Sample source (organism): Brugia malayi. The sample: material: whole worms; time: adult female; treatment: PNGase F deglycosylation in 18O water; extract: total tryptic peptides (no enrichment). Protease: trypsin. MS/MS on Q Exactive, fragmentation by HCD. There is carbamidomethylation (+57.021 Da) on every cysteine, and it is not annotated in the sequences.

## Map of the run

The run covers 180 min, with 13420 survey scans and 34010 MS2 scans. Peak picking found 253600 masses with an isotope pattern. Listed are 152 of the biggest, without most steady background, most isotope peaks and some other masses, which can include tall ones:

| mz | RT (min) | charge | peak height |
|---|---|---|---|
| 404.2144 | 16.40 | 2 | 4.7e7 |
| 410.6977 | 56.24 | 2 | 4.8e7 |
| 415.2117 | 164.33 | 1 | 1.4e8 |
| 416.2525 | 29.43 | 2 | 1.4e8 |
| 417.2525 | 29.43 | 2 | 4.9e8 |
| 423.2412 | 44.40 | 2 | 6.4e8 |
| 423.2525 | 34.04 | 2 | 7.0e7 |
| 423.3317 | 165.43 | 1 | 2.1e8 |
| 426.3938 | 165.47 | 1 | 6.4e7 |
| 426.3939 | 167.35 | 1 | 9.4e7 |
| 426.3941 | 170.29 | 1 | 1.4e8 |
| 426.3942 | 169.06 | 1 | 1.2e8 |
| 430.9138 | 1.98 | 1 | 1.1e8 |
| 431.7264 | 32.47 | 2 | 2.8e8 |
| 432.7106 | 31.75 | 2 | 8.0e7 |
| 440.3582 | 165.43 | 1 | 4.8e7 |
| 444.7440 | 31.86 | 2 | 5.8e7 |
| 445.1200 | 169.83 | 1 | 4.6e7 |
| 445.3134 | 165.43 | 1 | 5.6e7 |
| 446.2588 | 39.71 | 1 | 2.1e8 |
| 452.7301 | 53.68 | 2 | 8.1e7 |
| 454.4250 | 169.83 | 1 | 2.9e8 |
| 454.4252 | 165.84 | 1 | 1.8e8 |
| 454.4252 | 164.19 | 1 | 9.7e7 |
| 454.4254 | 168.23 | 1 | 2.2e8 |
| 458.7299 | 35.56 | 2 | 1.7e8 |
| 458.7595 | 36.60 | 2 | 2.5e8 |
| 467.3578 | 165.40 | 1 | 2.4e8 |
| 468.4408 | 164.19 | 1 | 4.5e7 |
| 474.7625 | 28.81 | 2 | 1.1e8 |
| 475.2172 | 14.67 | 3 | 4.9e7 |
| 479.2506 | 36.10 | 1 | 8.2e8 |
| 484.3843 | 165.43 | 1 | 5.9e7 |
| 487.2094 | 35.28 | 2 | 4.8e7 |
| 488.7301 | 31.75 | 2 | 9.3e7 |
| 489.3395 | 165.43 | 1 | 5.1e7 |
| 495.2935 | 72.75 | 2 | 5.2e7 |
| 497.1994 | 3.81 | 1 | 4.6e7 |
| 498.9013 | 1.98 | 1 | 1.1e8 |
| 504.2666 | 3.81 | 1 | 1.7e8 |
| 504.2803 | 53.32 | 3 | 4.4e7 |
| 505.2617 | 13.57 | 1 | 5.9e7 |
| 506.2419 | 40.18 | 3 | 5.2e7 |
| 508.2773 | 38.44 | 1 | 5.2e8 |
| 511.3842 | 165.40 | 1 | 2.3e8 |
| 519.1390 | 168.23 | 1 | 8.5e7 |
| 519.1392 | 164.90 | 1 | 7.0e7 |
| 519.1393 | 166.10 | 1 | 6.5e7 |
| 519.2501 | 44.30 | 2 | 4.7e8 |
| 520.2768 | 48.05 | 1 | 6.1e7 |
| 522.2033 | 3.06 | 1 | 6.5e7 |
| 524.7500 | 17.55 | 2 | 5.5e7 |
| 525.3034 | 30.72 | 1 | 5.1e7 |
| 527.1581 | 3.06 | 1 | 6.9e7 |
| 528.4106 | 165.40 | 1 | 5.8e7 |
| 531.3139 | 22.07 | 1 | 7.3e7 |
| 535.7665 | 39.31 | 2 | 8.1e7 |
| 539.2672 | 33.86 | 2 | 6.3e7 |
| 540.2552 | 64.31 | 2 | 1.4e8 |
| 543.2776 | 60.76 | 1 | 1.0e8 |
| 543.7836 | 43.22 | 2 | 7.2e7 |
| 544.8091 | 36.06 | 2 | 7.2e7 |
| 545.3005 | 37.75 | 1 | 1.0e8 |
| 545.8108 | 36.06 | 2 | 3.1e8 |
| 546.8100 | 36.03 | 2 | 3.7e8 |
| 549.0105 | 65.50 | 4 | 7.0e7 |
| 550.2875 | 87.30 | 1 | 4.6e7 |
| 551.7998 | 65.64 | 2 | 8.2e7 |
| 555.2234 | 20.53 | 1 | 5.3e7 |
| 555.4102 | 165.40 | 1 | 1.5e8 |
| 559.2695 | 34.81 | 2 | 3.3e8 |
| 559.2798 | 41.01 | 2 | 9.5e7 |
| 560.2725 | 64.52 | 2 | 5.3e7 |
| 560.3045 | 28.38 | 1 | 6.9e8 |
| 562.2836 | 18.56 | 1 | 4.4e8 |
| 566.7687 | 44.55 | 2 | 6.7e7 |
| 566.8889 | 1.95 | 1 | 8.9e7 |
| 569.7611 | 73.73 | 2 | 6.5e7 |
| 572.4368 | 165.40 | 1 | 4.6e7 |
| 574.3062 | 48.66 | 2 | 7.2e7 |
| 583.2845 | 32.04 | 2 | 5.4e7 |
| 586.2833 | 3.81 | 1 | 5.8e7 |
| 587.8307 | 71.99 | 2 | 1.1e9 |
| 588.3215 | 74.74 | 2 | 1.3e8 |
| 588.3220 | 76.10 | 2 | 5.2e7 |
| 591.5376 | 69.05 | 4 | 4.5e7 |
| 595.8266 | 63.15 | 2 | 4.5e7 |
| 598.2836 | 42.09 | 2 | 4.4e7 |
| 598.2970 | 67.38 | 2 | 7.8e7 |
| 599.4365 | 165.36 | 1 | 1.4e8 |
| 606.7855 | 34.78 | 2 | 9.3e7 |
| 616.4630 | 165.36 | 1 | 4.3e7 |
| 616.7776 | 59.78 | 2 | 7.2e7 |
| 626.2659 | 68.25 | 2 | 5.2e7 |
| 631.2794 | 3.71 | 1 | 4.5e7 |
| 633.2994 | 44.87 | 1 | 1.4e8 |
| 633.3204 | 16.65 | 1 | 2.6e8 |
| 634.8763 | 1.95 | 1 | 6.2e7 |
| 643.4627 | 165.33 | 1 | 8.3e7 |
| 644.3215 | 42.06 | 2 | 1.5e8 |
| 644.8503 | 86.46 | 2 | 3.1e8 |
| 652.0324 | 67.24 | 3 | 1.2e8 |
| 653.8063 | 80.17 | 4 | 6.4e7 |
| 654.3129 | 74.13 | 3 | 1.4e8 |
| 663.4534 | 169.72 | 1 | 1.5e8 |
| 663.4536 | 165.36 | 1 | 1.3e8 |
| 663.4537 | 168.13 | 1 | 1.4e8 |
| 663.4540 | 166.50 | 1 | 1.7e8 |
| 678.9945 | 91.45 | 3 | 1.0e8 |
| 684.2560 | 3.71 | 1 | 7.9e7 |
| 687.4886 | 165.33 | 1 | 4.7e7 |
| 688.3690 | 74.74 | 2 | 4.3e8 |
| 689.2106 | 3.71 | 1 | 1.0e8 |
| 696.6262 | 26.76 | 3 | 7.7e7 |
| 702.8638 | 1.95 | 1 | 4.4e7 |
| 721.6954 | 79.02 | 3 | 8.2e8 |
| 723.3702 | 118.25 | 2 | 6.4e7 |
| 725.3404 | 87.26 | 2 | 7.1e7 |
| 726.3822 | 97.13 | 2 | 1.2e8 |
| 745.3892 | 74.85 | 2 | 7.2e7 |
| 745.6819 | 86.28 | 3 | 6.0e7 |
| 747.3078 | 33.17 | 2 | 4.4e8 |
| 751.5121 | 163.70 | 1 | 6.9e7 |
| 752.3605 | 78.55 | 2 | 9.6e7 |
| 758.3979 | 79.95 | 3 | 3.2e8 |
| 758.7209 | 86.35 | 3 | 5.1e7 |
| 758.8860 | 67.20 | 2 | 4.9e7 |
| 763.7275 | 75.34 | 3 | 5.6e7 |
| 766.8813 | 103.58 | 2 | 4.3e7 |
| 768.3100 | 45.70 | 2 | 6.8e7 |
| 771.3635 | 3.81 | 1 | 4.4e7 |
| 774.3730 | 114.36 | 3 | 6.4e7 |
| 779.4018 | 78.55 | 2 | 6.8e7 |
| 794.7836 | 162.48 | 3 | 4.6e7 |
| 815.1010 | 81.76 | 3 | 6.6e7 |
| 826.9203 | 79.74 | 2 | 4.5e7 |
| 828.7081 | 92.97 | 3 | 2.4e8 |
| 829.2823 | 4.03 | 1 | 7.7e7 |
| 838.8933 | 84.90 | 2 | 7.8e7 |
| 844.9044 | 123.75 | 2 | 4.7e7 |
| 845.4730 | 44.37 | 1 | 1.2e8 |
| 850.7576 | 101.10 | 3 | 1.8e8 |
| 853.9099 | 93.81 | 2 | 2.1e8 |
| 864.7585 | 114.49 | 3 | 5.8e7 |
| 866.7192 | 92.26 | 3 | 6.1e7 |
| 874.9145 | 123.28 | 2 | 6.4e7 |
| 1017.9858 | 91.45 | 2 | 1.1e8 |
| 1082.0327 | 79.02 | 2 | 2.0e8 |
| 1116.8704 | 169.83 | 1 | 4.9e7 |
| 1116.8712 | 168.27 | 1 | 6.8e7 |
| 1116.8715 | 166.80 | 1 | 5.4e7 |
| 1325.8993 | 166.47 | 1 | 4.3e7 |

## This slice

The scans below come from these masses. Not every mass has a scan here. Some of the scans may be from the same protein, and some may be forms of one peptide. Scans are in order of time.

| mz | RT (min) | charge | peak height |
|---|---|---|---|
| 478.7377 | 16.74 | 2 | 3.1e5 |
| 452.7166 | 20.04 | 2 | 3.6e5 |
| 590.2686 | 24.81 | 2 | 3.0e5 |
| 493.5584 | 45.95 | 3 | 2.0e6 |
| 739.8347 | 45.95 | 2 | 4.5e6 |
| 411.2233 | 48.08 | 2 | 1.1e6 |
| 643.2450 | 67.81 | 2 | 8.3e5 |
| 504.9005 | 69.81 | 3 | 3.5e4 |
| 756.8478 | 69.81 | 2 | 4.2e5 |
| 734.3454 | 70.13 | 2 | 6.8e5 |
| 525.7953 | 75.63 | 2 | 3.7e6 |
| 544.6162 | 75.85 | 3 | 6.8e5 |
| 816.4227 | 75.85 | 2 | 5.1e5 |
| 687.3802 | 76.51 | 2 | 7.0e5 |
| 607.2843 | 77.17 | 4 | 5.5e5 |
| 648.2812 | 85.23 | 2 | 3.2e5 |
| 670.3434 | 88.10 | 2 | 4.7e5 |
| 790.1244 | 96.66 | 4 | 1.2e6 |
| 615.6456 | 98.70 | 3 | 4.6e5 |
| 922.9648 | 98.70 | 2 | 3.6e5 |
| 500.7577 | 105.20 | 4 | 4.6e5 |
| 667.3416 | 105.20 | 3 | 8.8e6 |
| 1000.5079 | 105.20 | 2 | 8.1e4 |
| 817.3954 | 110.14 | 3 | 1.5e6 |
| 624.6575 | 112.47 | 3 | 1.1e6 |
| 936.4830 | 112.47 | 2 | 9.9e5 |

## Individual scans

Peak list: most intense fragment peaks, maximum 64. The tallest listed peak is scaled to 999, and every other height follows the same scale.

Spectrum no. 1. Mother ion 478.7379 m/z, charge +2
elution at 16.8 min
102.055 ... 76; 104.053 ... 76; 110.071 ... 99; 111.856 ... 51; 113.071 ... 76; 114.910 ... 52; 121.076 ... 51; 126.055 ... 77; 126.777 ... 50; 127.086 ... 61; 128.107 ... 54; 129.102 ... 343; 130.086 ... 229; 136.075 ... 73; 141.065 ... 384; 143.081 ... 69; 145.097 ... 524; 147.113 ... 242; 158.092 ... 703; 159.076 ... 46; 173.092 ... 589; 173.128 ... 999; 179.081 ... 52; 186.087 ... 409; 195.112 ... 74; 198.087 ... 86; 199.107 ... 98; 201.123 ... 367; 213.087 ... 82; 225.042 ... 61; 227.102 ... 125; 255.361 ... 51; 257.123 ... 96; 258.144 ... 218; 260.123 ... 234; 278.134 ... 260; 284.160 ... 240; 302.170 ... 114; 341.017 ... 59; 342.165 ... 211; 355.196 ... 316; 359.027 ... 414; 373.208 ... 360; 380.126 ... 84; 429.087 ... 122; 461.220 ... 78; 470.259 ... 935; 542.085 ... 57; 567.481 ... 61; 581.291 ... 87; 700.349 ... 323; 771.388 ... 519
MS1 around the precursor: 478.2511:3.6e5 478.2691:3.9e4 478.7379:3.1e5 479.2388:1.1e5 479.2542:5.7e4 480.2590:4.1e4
Best match: NAATEPPEK 99%
Protein: carbonyl reductase (NADPH) (Bm1_44405, A0A0K0IP49)
Identified fragments:
y1 147.113
y3 373.208
y4 470.259
y6 700.349
y7 771.388
b2 186.087
b3 257.123
y1-H2O 129.102
y1-NH3 130.086
y2-H2O 258.144
y3-H2O 355.196
y5-H2O 581.291
y6-NH3++ 342.165
a2 158.092
int. AA 143.081
int. AT-CO 145.097
int. AT 173.092
int. PP 195.112
int. EP-CO 199.107
int. EP 227.102
imm. E 102.055

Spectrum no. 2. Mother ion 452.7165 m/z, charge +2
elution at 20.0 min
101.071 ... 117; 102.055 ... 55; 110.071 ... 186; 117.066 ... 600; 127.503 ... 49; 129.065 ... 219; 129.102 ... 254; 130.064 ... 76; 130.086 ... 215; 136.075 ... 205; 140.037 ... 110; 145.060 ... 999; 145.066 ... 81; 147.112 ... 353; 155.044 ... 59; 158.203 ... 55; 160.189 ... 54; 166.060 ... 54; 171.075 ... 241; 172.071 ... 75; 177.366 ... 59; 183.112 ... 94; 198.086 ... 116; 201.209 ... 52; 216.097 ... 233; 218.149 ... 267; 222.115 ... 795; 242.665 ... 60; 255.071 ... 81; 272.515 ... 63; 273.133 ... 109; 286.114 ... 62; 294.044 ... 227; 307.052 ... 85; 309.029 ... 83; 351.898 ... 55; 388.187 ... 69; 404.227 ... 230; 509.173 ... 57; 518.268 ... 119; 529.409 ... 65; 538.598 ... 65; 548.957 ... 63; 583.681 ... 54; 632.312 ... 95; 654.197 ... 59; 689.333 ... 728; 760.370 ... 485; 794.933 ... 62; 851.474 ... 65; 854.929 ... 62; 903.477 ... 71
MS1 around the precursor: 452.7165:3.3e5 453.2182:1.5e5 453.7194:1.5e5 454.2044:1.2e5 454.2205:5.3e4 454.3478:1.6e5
Best match: SGAGNNWAK 99%
Protein: Tubulin beta chain (bma-ben-1, A0A1U7F2B2)
Identified fragments:
y1 147.112
y2 218.149
y3 404.227
y4 518.268
y5 632.312
y6 689.333
y7 760.370
b2 145.060
b3 216.097
y1-H2O 129.102
y1-NH3 130.086
b3-H2O 198.086
a2 117.066
int. GA-CO 101.071
int. GA 129.065
int. GN 172.071
int. GNN 286.114

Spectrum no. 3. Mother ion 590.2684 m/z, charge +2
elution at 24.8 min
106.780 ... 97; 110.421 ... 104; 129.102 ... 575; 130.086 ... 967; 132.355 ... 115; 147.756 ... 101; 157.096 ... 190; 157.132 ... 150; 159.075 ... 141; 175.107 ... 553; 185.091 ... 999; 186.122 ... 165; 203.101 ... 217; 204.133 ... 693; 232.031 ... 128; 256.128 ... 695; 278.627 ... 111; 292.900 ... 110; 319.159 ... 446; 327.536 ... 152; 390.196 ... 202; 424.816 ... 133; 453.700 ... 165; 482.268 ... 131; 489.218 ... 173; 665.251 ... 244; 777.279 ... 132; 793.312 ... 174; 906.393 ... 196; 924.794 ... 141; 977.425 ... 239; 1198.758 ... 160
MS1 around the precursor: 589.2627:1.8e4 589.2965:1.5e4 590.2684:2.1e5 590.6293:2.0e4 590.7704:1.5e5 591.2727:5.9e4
Best match: TTALQCDADGK 99%
Protein: BMA-SKP-1 (bma-skp-1, A0A0J9XL04)
Identified fragments:
y2 204.133
y3 319.159
y4 390.196
y6 665.251
y7 793.312
y8 906.393
y8++ 453.700
y9 977.425
y9++ 489.218
b2 203.101
y1-H2O 129.102
y1-NH3 130.086
y2-H2O 186.122
b2-H2O 185.091
b3-H2O 256.128
a2 175.107

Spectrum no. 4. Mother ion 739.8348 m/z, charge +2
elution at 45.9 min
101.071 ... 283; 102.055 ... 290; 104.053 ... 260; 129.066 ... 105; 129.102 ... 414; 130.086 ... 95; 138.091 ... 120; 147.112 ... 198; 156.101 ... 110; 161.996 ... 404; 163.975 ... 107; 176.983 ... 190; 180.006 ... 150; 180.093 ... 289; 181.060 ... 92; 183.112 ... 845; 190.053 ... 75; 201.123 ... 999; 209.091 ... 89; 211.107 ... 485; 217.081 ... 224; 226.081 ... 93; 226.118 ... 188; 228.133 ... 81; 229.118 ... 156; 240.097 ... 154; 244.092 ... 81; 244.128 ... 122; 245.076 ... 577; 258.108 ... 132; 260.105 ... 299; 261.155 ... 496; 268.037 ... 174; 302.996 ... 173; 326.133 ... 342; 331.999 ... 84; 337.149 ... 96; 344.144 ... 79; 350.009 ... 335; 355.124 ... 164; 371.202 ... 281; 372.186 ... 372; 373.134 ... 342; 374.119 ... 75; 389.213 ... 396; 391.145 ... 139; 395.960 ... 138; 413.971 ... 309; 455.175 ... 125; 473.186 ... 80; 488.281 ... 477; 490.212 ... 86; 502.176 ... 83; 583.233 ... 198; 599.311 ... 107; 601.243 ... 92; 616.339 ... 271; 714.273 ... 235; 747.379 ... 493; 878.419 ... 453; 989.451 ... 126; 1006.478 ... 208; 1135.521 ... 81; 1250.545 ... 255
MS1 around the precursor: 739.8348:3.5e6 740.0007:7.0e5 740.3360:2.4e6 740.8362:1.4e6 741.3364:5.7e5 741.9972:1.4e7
Best match: EVDEQMMQVQNK 99%
Protein: Tubulin beta chain (bma-ben-1, A0A1U7F2B2)
Identified fragments:
y1 147.112
y2 261.155
y3 389.213
y4 488.281
y5 616.339
y6 747.379
y7 878.419
y8 1006.478
y9 1135.521
y10 1250.545
b2 229.118
b3 344.144
b4 473.186
b5 601.243
y1-H2O 129.102
y1-NH3 130.086
y2-NH3 244.128
y3-H2O 371.202
y3-NH3 372.186
y5-NH3 599.311
y8-NH3 989.451
b2-H2O 211.107
b3-H2O 326.133
b4-H2O 455.175
b5-H2O 583.233
b6-H2O 714.273
a1 102.055
a2 201.123
int. DE-CO 217.081
int. QV 228.133
int. EQ-H2O 240.097
int. DE 245.076
int. EQ 258.108
int. QM 260.105
int. DEQ-H2O 355.124
int. DEQ 373.134
int. QMM 391.145
int. MMQV 490.212
imm. Q 101.071
imm. M 104.053

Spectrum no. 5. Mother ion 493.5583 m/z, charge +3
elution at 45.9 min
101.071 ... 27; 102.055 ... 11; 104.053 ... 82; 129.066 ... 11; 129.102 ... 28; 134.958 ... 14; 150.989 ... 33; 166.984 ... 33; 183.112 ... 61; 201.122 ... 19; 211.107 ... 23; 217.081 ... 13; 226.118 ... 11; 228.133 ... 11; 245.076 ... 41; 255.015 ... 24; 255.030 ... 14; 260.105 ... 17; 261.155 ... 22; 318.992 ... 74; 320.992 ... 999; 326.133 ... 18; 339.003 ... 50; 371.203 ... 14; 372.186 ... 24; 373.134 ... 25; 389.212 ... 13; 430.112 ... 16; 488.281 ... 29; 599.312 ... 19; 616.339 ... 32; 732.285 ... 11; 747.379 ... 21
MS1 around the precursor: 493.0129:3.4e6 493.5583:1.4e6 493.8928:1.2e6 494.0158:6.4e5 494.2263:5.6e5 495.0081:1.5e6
The same neutral mass as scan 4, in a different charge state and at about the same time. Shared peaks include scan 4's y2, y3, y4, y5 and y6.
Best match: EVDEQMMQVQNK 90%
Protein: Tubulin beta chain (bma-ben-1, A0A1U7F2B2)
Identified fragments:
y2 261.155
y3 389.212
y4 488.281
y5 616.339
y6 747.379
b6 732.285
y1-H2O 129.102
y3-H2O 371.203
y3-NH3 372.186
y5-NH3 599.312
b2-H2O 211.107
b3-H2O 326.133
a1 102.055
a2 201.122
imm. Q 101.071
imm. M 104.053

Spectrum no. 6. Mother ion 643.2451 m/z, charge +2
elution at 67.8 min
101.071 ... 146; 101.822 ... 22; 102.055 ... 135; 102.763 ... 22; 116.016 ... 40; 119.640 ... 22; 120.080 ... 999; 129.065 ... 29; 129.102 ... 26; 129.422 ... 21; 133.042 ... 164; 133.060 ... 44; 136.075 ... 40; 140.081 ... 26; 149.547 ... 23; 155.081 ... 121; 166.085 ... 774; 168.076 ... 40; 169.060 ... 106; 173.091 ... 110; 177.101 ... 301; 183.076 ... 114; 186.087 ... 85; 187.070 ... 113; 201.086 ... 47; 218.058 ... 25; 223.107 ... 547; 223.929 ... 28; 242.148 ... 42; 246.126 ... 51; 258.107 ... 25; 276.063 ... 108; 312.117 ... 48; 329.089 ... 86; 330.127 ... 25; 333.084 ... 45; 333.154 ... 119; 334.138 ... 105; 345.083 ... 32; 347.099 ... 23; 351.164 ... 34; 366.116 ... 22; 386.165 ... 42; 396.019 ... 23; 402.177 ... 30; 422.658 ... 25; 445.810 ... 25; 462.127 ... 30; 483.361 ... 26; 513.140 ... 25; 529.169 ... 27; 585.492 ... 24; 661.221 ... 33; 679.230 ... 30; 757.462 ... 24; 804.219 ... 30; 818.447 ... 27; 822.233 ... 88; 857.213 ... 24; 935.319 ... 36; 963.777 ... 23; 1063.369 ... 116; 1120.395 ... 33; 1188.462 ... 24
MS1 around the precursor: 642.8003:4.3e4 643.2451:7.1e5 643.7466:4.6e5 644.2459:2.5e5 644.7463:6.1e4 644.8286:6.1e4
Best match: EAEGCDCLQGF 99%
Protein: Tubulin beta chain (bma-ben-1, A0A1U7F2B2)
Identified fragments:
y1 166.085
y2 223.107
y3 351.164
b2 201.086
b3 330.127
b7 822.233
b8 935.319
b9 1063.369
b10 1120.395
y3-H2O 333.154
y3-NH3 334.138
b2-H2O 183.076
b3-H2O 312.117
b5-H2O 529.169
b7-H2O 804.219
a1 102.055
a2 173.091
int. EG-H2O 169.060
int. QG 186.087
int. EG 187.070
int. GC 218.058
int. LQ 242.148
int. AEG 258.107
int. CD 276.063
int. EGC-H2O 329.089
int. GCD 333.084
int. EGC 347.099
int. CLQ 402.177
int. EGCD 462.127
imm. Q 101.071
imm. F 120.080
imm. C(cam) 133.042

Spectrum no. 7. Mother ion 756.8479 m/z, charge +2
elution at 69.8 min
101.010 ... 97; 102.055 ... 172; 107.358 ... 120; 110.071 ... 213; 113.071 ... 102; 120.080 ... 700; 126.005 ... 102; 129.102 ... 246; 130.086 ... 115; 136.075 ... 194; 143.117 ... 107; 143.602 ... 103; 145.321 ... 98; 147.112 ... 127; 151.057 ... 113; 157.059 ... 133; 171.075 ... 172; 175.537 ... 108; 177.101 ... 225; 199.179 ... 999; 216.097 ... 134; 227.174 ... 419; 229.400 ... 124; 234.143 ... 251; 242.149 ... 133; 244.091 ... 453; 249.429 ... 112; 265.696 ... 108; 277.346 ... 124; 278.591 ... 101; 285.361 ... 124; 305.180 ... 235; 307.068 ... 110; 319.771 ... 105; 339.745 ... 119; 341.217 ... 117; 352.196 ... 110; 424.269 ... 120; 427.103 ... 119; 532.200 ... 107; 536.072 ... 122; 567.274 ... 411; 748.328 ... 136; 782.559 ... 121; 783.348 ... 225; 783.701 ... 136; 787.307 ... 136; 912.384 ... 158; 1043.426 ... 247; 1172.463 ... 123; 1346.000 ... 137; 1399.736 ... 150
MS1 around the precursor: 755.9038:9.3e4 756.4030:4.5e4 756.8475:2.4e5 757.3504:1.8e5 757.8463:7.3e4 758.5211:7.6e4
Best match: LLNEMETDFDASK 99%
Protein: BMA-NBET-1 (Bma-nbet-1, A0A0H5S1G0)
Identified fragments:
y1 147.112
y2 234.143
y3 305.180
y5 567.274
y7 783.348
y8 912.384
y9 1043.426
y10 1172.463
b2 227.174
b3 341.217
y1-H2O 129.102
y1-NH3 130.086
a2 199.179
precursor-NH3++ 748.328
int. NE-CO 216.097
int. NE 244.091
imm. E 102.055
imm. F 120.080

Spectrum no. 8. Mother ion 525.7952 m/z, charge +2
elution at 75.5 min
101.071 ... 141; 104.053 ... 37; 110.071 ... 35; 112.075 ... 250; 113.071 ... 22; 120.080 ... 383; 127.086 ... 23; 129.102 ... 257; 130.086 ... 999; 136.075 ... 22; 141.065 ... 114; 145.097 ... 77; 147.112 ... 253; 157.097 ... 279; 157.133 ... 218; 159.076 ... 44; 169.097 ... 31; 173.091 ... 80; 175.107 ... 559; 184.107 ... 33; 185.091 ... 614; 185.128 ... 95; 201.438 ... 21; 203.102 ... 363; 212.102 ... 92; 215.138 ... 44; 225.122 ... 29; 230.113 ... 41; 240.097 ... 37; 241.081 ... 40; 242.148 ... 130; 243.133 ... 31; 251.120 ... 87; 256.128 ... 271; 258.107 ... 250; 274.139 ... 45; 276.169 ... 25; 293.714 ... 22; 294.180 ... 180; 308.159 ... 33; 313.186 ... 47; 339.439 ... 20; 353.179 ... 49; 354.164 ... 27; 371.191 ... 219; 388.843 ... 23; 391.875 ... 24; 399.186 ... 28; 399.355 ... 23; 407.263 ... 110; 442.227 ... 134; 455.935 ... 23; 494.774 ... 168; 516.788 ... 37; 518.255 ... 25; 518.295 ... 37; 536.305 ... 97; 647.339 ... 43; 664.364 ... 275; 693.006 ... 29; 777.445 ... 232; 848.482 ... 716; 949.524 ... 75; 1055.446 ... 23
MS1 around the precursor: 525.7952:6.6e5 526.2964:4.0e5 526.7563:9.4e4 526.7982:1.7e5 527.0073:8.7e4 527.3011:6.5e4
Best match: TTAIQELFK 99%
Protein: Tubulin beta chain (bma-ben-1, A0A1U7F2B2)
Identified fragments:
y1 147.112
y2 294.180
y3 407.263
y4 536.305
y5 664.364
y6 777.445
y7 848.482
y8 949.524
b2 203.102
b3 274.139
y1-H2O 129.102
y1-NH3 130.086
y2-H2O 276.169
y4-H2O 518.295
y5-NH3 647.339
b2-H2O 185.091
b3-H2O 256.128
a2 175.107
precursor-H2O++ 516.788
int. TA-CO 145.097
int. AI-CO 157.133
int. TA 173.091
int. AI 185.128
int. EL-CO 215.138
int. EL-H2O 225.122
int. QE-CO 230.113
int. QE-H2O 240.097
int. IQ 242.148
int. EL 243.133
int. QE 258.107
int. AIQ 313.186
int. IQE-H2O 353.179
int. IQE 371.191
int. AIQE 442.227
int. QELF 518.255
imm. Q 101.071
imm. F 120.080

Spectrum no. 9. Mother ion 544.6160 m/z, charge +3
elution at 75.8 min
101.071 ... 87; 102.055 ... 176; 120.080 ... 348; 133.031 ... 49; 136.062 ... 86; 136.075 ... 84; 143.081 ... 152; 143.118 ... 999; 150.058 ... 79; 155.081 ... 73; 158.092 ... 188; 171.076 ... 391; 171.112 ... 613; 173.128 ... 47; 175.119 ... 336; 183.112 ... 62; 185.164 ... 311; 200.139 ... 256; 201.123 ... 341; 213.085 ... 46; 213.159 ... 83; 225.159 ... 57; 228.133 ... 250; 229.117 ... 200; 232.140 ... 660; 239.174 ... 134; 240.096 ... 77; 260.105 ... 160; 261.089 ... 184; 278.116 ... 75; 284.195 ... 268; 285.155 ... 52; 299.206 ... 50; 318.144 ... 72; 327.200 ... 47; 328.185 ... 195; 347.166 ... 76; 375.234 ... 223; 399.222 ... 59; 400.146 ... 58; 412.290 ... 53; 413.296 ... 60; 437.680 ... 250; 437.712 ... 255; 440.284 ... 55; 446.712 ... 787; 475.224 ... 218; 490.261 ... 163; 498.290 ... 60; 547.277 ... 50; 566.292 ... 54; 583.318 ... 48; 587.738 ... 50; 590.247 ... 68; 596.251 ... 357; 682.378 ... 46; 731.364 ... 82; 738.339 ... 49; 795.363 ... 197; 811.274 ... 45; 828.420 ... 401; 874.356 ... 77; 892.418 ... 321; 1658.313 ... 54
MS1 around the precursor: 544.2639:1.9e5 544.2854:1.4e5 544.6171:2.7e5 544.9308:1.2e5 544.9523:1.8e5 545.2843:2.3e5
Best match: AVLVDLEPGTM[Oxidation]DSIR 99%
Protein: Tubulin beta chain (bma-ben-1, A0A1U7F2B2)
Identified fragments:
y1 175.119
y3 375.234
y4 490.261
y6 738.339
y7 795.363
y8 892.418
y8++ 446.712
y13++ 731.364
b2 171.112
b3 284.195
b5 498.290
y1-NH3 158.092
y8-CH4SO 828.420
y8-H2O++ 437.712
a2 143.118
int. LVD 328.185
imm. E 102.055

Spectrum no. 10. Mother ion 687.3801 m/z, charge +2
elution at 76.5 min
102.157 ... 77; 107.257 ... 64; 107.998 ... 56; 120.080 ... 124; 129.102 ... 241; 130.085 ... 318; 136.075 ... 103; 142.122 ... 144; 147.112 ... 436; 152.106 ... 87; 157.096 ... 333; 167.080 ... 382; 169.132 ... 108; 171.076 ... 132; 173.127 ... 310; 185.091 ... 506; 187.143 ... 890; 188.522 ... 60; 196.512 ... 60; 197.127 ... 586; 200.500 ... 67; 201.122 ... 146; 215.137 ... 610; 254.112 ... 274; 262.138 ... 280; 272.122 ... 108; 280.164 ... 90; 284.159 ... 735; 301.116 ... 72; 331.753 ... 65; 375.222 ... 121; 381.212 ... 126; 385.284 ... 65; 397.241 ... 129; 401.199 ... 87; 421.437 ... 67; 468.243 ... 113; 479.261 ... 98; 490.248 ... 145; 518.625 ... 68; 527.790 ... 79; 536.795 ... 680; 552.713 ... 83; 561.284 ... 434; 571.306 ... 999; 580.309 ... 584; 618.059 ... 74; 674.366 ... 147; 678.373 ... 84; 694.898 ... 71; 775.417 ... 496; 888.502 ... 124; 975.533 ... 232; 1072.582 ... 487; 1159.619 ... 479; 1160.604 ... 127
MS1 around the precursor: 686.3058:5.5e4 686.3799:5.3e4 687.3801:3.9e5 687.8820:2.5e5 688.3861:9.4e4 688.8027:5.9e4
Best match: LTSPSLTIADIDK 99%
Protein: carbonyl reductase (NADPH) (Bm1_44405, A0A0K0IP49)
Identified fragments:
y1 147.112
y2 262.138
y3 375.222
y4 490.248
y5 561.284
y6 674.366
y7 775.417
y8 888.502
y9 975.533
y10 1072.582
y10++ 536.795
y11 1159.619
y11++ 580.309
b2 215.137
y1-H2O 129.102
y1-NH3 130.085
y9-H2O++ 479.261
y10-H2O++ 527.790
y11-H2O++ 571.306
b2-H2O 197.127
b3-H2O 284.159
b4-H2O 381.212
b5-H2O 468.243
a2 187.143
precursor-H2O++ 678.373
int. SP-CO 157.096
int. SP-H2O 167.080
int. SL-CO 173.127
int. SP 185.091
int. SL 201.122
int. SPS-H2O 254.112
int. SPS 272.122
int. TIAD 401.199

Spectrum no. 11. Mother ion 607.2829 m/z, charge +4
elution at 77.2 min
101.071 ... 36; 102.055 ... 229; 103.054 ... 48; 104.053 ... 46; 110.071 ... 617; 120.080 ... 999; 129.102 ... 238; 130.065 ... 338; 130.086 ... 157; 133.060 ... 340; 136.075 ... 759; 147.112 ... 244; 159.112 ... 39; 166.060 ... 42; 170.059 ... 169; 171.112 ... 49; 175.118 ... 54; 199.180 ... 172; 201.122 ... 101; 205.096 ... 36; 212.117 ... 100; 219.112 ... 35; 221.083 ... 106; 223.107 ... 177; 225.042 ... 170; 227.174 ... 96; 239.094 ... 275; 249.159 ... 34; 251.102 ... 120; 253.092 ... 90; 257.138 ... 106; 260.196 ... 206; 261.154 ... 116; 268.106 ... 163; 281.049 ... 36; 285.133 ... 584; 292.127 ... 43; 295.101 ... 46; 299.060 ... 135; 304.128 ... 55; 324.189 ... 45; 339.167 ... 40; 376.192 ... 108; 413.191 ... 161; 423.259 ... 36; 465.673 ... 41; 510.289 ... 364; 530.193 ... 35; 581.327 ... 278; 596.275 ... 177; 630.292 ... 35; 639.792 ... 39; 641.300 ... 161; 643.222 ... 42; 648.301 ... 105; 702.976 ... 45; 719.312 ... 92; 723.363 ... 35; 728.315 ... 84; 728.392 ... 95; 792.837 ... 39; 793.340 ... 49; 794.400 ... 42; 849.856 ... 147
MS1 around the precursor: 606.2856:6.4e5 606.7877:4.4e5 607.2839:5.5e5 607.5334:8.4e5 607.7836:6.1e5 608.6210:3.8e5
Best match: FHQLDITDHTSCENFASYLK 99%
Protein: carbonyl reductase (NADPH) (Bm1_44405, A0A0K0IP49)
Identified fragments:
y1 147.112
y2 260.196
y3 423.259
y4 510.289
y5 581.327
y6 728.392
b2 285.133
b3 413.191
b5 641.300
b11++ 648.301
b12++ 728.315
b13++ 792.837
b14++ 849.856
y1-H2O 129.102
y1-NH3 130.086
b10-NH3++ 596.275
b11-NH3++ 639.792
b12-H2O++ 719.312
a2 257.138
int. FA 219.112
int. SY-CO 223.107
int. SY 251.102
int. DH 253.092
imm. Q 101.071
imm. E 102.055
imm. H 110.071
imm. F 120.080
imm. Y 136.075
b13++ 13C 793.340

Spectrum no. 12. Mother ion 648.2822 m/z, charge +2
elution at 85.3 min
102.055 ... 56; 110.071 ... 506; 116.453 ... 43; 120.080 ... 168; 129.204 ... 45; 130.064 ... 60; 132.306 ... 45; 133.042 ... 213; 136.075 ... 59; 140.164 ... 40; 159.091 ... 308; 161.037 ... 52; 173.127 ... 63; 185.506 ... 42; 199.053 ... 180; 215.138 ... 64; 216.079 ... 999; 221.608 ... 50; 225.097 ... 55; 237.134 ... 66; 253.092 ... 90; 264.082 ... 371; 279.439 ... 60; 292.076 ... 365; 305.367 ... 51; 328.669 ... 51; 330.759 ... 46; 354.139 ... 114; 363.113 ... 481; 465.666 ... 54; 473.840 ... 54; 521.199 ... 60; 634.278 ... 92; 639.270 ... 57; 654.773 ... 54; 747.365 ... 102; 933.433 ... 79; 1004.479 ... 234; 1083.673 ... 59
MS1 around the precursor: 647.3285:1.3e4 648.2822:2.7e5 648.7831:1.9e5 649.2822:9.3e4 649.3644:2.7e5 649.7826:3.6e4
Best match: no peptide assigned

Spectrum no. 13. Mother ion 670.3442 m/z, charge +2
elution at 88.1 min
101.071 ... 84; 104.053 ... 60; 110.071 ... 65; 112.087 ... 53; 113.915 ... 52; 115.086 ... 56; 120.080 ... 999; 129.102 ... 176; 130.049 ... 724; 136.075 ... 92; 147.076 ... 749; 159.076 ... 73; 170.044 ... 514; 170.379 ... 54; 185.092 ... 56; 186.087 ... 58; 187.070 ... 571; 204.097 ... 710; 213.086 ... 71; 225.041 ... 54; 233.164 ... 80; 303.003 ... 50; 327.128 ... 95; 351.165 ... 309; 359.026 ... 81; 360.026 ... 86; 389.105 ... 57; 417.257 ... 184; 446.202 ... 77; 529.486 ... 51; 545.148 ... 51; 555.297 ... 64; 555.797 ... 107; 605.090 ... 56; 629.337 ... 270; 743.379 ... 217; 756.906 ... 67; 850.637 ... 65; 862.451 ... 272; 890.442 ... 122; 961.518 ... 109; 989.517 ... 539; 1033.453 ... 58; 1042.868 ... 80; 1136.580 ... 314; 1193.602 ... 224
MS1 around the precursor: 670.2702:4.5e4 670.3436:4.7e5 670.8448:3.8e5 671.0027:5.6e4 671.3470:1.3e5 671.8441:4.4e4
Best match: LFRPDNFVFGQ 50%; or IFRPDNFVFGQ 50%
These differ only by I and L, which have the same mass.
Protein: Tubulin beta chain (bma-ben-1, A0A1U7F2B2)
Identified fragments (best match):
y1 147.076
y2 204.097
y3 351.165
b3 417.257
b5 629.337
b6 743.379
b7 890.442
b8 989.517
b9 1136.580
b10 1193.602
y1-NH3 130.049
y2-H2O 186.087
y2-NH3 187.070
a2 233.164
a7 862.451
a8 961.518
int. PD-CO 185.092
int. PD 213.086
int. PDN 327.128
imm. Q 101.071
imm. R-NH3 112.087
imm. F 120.080

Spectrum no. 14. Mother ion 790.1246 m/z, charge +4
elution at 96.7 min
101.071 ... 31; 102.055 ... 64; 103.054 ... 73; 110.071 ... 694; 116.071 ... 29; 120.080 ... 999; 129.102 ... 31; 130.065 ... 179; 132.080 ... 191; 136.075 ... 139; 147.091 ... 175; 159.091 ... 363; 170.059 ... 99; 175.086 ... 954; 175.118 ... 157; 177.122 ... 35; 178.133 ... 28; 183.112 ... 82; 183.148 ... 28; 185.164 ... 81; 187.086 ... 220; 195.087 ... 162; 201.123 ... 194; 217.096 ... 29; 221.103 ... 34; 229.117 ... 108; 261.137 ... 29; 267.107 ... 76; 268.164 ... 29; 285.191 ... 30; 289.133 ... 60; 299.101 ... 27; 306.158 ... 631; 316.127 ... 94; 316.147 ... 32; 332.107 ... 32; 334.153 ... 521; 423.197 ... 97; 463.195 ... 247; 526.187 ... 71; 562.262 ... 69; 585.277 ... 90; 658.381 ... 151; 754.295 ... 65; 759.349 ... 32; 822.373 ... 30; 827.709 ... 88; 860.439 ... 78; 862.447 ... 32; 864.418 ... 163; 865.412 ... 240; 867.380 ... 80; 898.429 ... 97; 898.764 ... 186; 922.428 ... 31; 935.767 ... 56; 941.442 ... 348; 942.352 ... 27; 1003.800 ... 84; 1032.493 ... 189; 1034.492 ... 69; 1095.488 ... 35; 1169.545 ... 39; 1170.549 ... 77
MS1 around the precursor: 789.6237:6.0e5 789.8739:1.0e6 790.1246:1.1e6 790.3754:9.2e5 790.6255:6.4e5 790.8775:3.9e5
Best match: FWEVISDEHGIDPLGQYHGDSDLQLER as its M+2 isotope 90%
Protein: a variant or close relative of Tubulin beta chain (bma-ben-1, A0A1U7F2B2)
Identified fragments:
y1 175.118
y5 658.381
y7 860.439
y9 1032.493
y10 1169.545
y10++ 585.277
y13++ 759.349
y15++ 864.418
y22+++ 827.709
y23+++ 865.412
y24+++ 898.429
y25+++ 941.442
b2 334.153
b3 463.195
b4 562.262
b2-H2O 316.147
a2 306.158
int. IS-H2O 183.112
int. HG 195.087
int. IS 201.123
int. EV 229.117
int. EH 267.107
int. PLG 268.164
int. WE 316.127
int. SDE 332.107
int. HGID 423.197
imm. Q 101.071
imm. E 102.055
imm. H 110.071
imm. F 120.080
imm. Y 136.075
imm. W 159.091
y24+++ 13C 898.764
y10 13C 1170.549

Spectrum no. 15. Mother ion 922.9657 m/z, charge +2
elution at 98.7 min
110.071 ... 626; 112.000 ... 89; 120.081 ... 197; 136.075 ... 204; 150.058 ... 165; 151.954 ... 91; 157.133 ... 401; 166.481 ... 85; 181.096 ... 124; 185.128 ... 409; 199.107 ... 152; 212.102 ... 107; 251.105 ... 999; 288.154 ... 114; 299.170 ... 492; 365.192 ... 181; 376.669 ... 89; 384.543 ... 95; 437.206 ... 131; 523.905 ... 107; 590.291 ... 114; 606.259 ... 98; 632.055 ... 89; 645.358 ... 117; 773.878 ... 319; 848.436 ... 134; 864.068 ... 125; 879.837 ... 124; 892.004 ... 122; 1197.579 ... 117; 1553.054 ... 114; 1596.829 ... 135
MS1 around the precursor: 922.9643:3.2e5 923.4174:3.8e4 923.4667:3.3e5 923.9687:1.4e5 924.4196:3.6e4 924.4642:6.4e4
Best match: LANPTYGDLNHLVSVTM 85%; or another sequence or form 15%
Protein: Tubulin beta chain (bma-ben-1, A0A1U7F2B2)
Identified fragments:
y1 150.058
y2 251.105
y4 437.206
y14++ 773.878
b2 185.128
b3 299.170
b16++ 848.436
a2 157.133
int. PT-H2O 181.096
int. PT 199.107
int. NP 212.102
int. SVT 288.154
int. LNH 365.192
imm. H 110.071
imm. Y 136.075

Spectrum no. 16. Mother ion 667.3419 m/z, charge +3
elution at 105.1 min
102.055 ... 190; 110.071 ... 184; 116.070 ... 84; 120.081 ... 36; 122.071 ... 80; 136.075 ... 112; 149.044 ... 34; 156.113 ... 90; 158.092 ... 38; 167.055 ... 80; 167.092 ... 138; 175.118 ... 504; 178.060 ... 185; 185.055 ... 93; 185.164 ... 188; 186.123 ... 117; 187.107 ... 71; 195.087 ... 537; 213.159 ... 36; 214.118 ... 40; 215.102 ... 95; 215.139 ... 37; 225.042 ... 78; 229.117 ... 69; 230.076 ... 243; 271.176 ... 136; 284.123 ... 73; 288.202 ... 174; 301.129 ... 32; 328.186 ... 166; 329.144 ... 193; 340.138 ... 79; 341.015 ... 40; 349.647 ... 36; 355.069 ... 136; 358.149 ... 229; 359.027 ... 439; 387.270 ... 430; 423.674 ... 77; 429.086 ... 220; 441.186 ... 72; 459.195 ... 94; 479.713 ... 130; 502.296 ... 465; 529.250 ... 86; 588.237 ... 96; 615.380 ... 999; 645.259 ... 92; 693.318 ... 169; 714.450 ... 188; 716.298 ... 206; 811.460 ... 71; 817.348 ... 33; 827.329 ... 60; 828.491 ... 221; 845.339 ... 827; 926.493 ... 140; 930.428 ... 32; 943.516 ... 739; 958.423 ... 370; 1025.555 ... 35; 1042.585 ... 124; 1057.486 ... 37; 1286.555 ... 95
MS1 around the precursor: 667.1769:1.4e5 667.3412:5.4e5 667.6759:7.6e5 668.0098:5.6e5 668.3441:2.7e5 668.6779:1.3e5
Best match: GHYTEGAELVDNVLDVIR 99%
Protein: Tubulin beta chain (bma-ben-1, A0A1U7F2B2)
Identified fragments:
y1 175.118
y2 288.202
y3 387.270
y4 502.296
y5 615.380
y6 714.450
y7 828.491
y8 943.516
y9 1042.585
b2 195.087
b3 358.149
b4 459.195
b5 588.237
b6 645.259
b7 716.298
b8 845.339
b9 958.423
b9++ 479.713
b10 1057.486
b10++ 529.250
b12 1286.555
b13++ 693.318
y1-NH3 158.092
y2-NH3 271.176
y7-NH3 811.460
y8-NH3 926.493
y9-NH3 1025.555
b3-H2O 340.138
b4-H2O 441.186
b7-H2O++ 349.647
b8-H2O 827.329
a2 167.092
a8 817.348
a9 930.428
int. LV-CO 185.164
int. NV-CO 186.123
int. VD-CO 187.107
int. LV 213.159
int. NV 214.118
int. VD 215.102
int. LD 229.117
int. DN 230.076
int. HY 301.129
int. LVD 328.186
int. VDN 329.144
imm. E 102.055
imm. H 110.071
imm. Y 136.075

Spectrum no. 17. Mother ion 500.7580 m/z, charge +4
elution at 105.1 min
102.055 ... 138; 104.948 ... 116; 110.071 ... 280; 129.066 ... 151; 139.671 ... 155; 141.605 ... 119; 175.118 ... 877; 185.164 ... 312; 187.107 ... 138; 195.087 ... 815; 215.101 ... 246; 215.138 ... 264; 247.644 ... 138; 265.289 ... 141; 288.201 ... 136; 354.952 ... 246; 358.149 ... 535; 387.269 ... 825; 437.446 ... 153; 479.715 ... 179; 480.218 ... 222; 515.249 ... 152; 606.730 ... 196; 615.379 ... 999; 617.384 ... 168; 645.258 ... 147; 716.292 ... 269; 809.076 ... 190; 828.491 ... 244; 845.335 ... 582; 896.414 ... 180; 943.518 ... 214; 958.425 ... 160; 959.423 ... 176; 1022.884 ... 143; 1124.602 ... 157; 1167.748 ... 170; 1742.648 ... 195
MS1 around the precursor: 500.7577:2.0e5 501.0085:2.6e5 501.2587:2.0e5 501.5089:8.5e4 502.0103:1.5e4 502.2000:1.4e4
Same neutral mass as scan 16, in a different charge state and at about the same time. Recurring here: that scan's b9, b9++, y1, y2, y3, y5, y7 and y8.
Best match: GHYTEGAELVDNVLDVIR 99%
Protein: Tubulin beta chain (bma-ben-1, A0A1U7F2B2)
Identified fragments:
y1 175.118
y2 288.201
y3 387.269
y5 615.379
y7 828.491
y8 943.518
b2 195.087
b3 358.149
b6 645.258
b7 716.292
b8 845.335
b9 958.425
b9++ 479.715
int. GA 129.066
int. VD-CO 187.107
int. VD 215.101
imm. E 102.055
imm. H 110.071
b9 13C 959.423

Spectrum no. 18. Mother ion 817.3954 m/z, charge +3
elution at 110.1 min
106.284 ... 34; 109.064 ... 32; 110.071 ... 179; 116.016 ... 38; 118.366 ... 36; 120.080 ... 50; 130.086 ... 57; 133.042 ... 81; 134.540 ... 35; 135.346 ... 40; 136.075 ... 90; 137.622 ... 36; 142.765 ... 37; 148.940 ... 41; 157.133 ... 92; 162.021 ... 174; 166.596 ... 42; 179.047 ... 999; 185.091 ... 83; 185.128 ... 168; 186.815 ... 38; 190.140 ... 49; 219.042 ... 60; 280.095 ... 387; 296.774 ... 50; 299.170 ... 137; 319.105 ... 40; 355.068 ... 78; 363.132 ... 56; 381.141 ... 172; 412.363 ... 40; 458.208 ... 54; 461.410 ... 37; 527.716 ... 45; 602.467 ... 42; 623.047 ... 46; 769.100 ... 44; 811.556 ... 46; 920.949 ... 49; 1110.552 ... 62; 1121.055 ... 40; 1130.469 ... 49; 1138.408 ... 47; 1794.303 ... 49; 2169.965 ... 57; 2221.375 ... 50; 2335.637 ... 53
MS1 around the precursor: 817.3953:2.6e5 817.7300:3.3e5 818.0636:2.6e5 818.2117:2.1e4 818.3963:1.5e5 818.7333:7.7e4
Best match: LANPTYGDLNHLVSVTMSGVTTC 60%; or another sequence or form 40%
Protein: Tubulin beta chain (bma-ben-1, A0A1U7F2B2), if the peptide is right
Identified fragments:
y1 179.047
y2 280.095
y3 381.141
b2 185.128
b3 299.170
y3-H2O 363.132
a2 157.133
imm. H 110.071
imm. C(cam) 133.042
imm. Y 136.075

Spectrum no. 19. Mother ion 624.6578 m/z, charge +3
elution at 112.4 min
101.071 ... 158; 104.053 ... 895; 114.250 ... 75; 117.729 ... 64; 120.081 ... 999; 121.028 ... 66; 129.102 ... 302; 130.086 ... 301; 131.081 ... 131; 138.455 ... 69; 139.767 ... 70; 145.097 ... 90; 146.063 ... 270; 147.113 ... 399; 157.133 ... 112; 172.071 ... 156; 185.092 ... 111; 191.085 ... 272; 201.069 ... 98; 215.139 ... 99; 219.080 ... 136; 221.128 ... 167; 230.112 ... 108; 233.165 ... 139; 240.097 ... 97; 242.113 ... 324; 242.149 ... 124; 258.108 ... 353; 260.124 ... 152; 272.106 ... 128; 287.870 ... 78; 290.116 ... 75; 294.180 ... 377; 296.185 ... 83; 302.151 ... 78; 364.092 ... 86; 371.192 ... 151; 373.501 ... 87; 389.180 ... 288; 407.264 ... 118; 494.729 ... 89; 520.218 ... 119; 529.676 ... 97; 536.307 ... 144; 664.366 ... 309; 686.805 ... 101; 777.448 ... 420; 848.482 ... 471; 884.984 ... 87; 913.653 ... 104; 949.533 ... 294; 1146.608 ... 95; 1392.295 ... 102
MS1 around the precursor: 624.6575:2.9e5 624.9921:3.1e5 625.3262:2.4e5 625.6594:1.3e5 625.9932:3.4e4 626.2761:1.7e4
Against scan 8, the neutral mass is about 821.38 Da heavier. The peaks in common include scan 8's y1, y2, y3, y4, y5, y6, y7 and y8.
Best match: MSATFIGNTTAIQELFK 99%
Protein: Tubulin beta chain (bma-ben-1, A0A1U7F2B2)
Identified fragments:
y1 147.113
y2 294.180
y3 407.264
y4 536.307
y5 664.366
y6 777.448
y7 848.482
y8 949.533
b2 219.080
b3 290.116
y1-H2O 129.102
y1-NH3 130.086
y10-H2O 1146.608
b2-H2O 201.069
b3-H2O 272.106
b5-H2O 520.218
a2 191.085
int. GN 172.071
int. QE-CO 230.112
int. QE-H2O 240.097
int. SAT-H2O 242.113
int. IQ 242.149
int. QE 258.108
int. SAT 260.124
int. IQE 371.192
imm. Q 101.071
imm. M 104.053
imm. F 120.081

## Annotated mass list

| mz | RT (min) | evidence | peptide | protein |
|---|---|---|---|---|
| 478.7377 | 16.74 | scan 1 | NAATEPPEK | carbonyl reductase (NADPH) (A0A0K0IP49) |
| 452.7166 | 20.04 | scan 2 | SGAGNNWAK | bma-ben-1 |
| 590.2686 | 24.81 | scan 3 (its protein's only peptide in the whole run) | TTALQCDADGK | bma-skp-1 (rests on one peptide) |
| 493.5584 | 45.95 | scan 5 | EVDEQMMQVQNK | bma-ben-1 |
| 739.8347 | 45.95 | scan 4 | EVDEQMMQVQNK | bma-ben-1 |
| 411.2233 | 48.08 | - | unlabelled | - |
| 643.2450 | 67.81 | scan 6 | EAEGCDCLQGF | bma-ben-1 |
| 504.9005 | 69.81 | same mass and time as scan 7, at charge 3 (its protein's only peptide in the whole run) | LLNEMETDFDASK | Bma-nbet-1 (rests on one peptide) |
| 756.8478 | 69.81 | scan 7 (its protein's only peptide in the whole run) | LLNEMETDFDASK | Bma-nbet-1 (rests on one peptide) |
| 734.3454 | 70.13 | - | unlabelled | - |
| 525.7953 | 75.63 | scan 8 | TTAIQELFK | bma-ben-1 |
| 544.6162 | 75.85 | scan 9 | AVLVDLEPGTM[Oxidation]DSIR | bma-ben-1 |
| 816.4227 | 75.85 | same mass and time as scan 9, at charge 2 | AVLVDLEPGTM[Oxidation]DSIR | bma-ben-1 |
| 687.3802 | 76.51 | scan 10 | LTSPSLTIADIDK | carbonyl reductase (NADPH) (A0A0K0IP49) |
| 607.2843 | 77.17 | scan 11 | FHQLDITDHTSCENFASYLK | carbonyl reductase (NADPH) (A0A0K0IP49) |
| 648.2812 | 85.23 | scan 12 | unlabelled | - |
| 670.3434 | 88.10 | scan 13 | LFRPDNFVFGQ (I or L uncertain) | bma-ben-1 |
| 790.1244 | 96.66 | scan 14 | FWEVISDEHGIDPLGQYHGDSDLQLER as its M+2 isotope | a variant or close relative of bma-ben-1 |
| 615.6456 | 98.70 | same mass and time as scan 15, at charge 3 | LANPTYGDLNHLVSVTM | bma-ben-1 |
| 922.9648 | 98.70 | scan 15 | LANPTYGDLNHLVSVTM | bma-ben-1 |
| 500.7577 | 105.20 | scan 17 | GHYTEGAELVDNVLDVIR | bma-ben-1 |
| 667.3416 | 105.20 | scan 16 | GHYTEGAELVDNVLDVIR | bma-ben-1 |
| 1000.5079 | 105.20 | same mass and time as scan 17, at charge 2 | GHYTEGAELVDNVLDVIR | bma-ben-1 |
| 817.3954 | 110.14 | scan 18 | LANPTYGDLNHLVSVTMSGVTTC (uncertain) | bma-ben-1, if the peptide is right |
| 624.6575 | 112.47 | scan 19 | MSATFIGNTTAIQELFK | bma-ben-1 |
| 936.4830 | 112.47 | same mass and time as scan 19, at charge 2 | MSATFIGNTTAIQELFK | bma-ben-1 |

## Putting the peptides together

- Scans 1, 10 and 11: 3 peptides of carbonyl reductase (NADPH) (Bm1_44405, A0A0K0IP49). These scans cover residues 97-116, 135-143 and 195-207 of its 315 residues.
- Scans 2, 4, 5, 6, 8, 9, 13, 14, 15, 16, 17 and 19: 10 peptides of Tubulin beta chain (bma-ben-1, A0A1U7F2B2) or of its close relatives. Scan 18 may belong here too.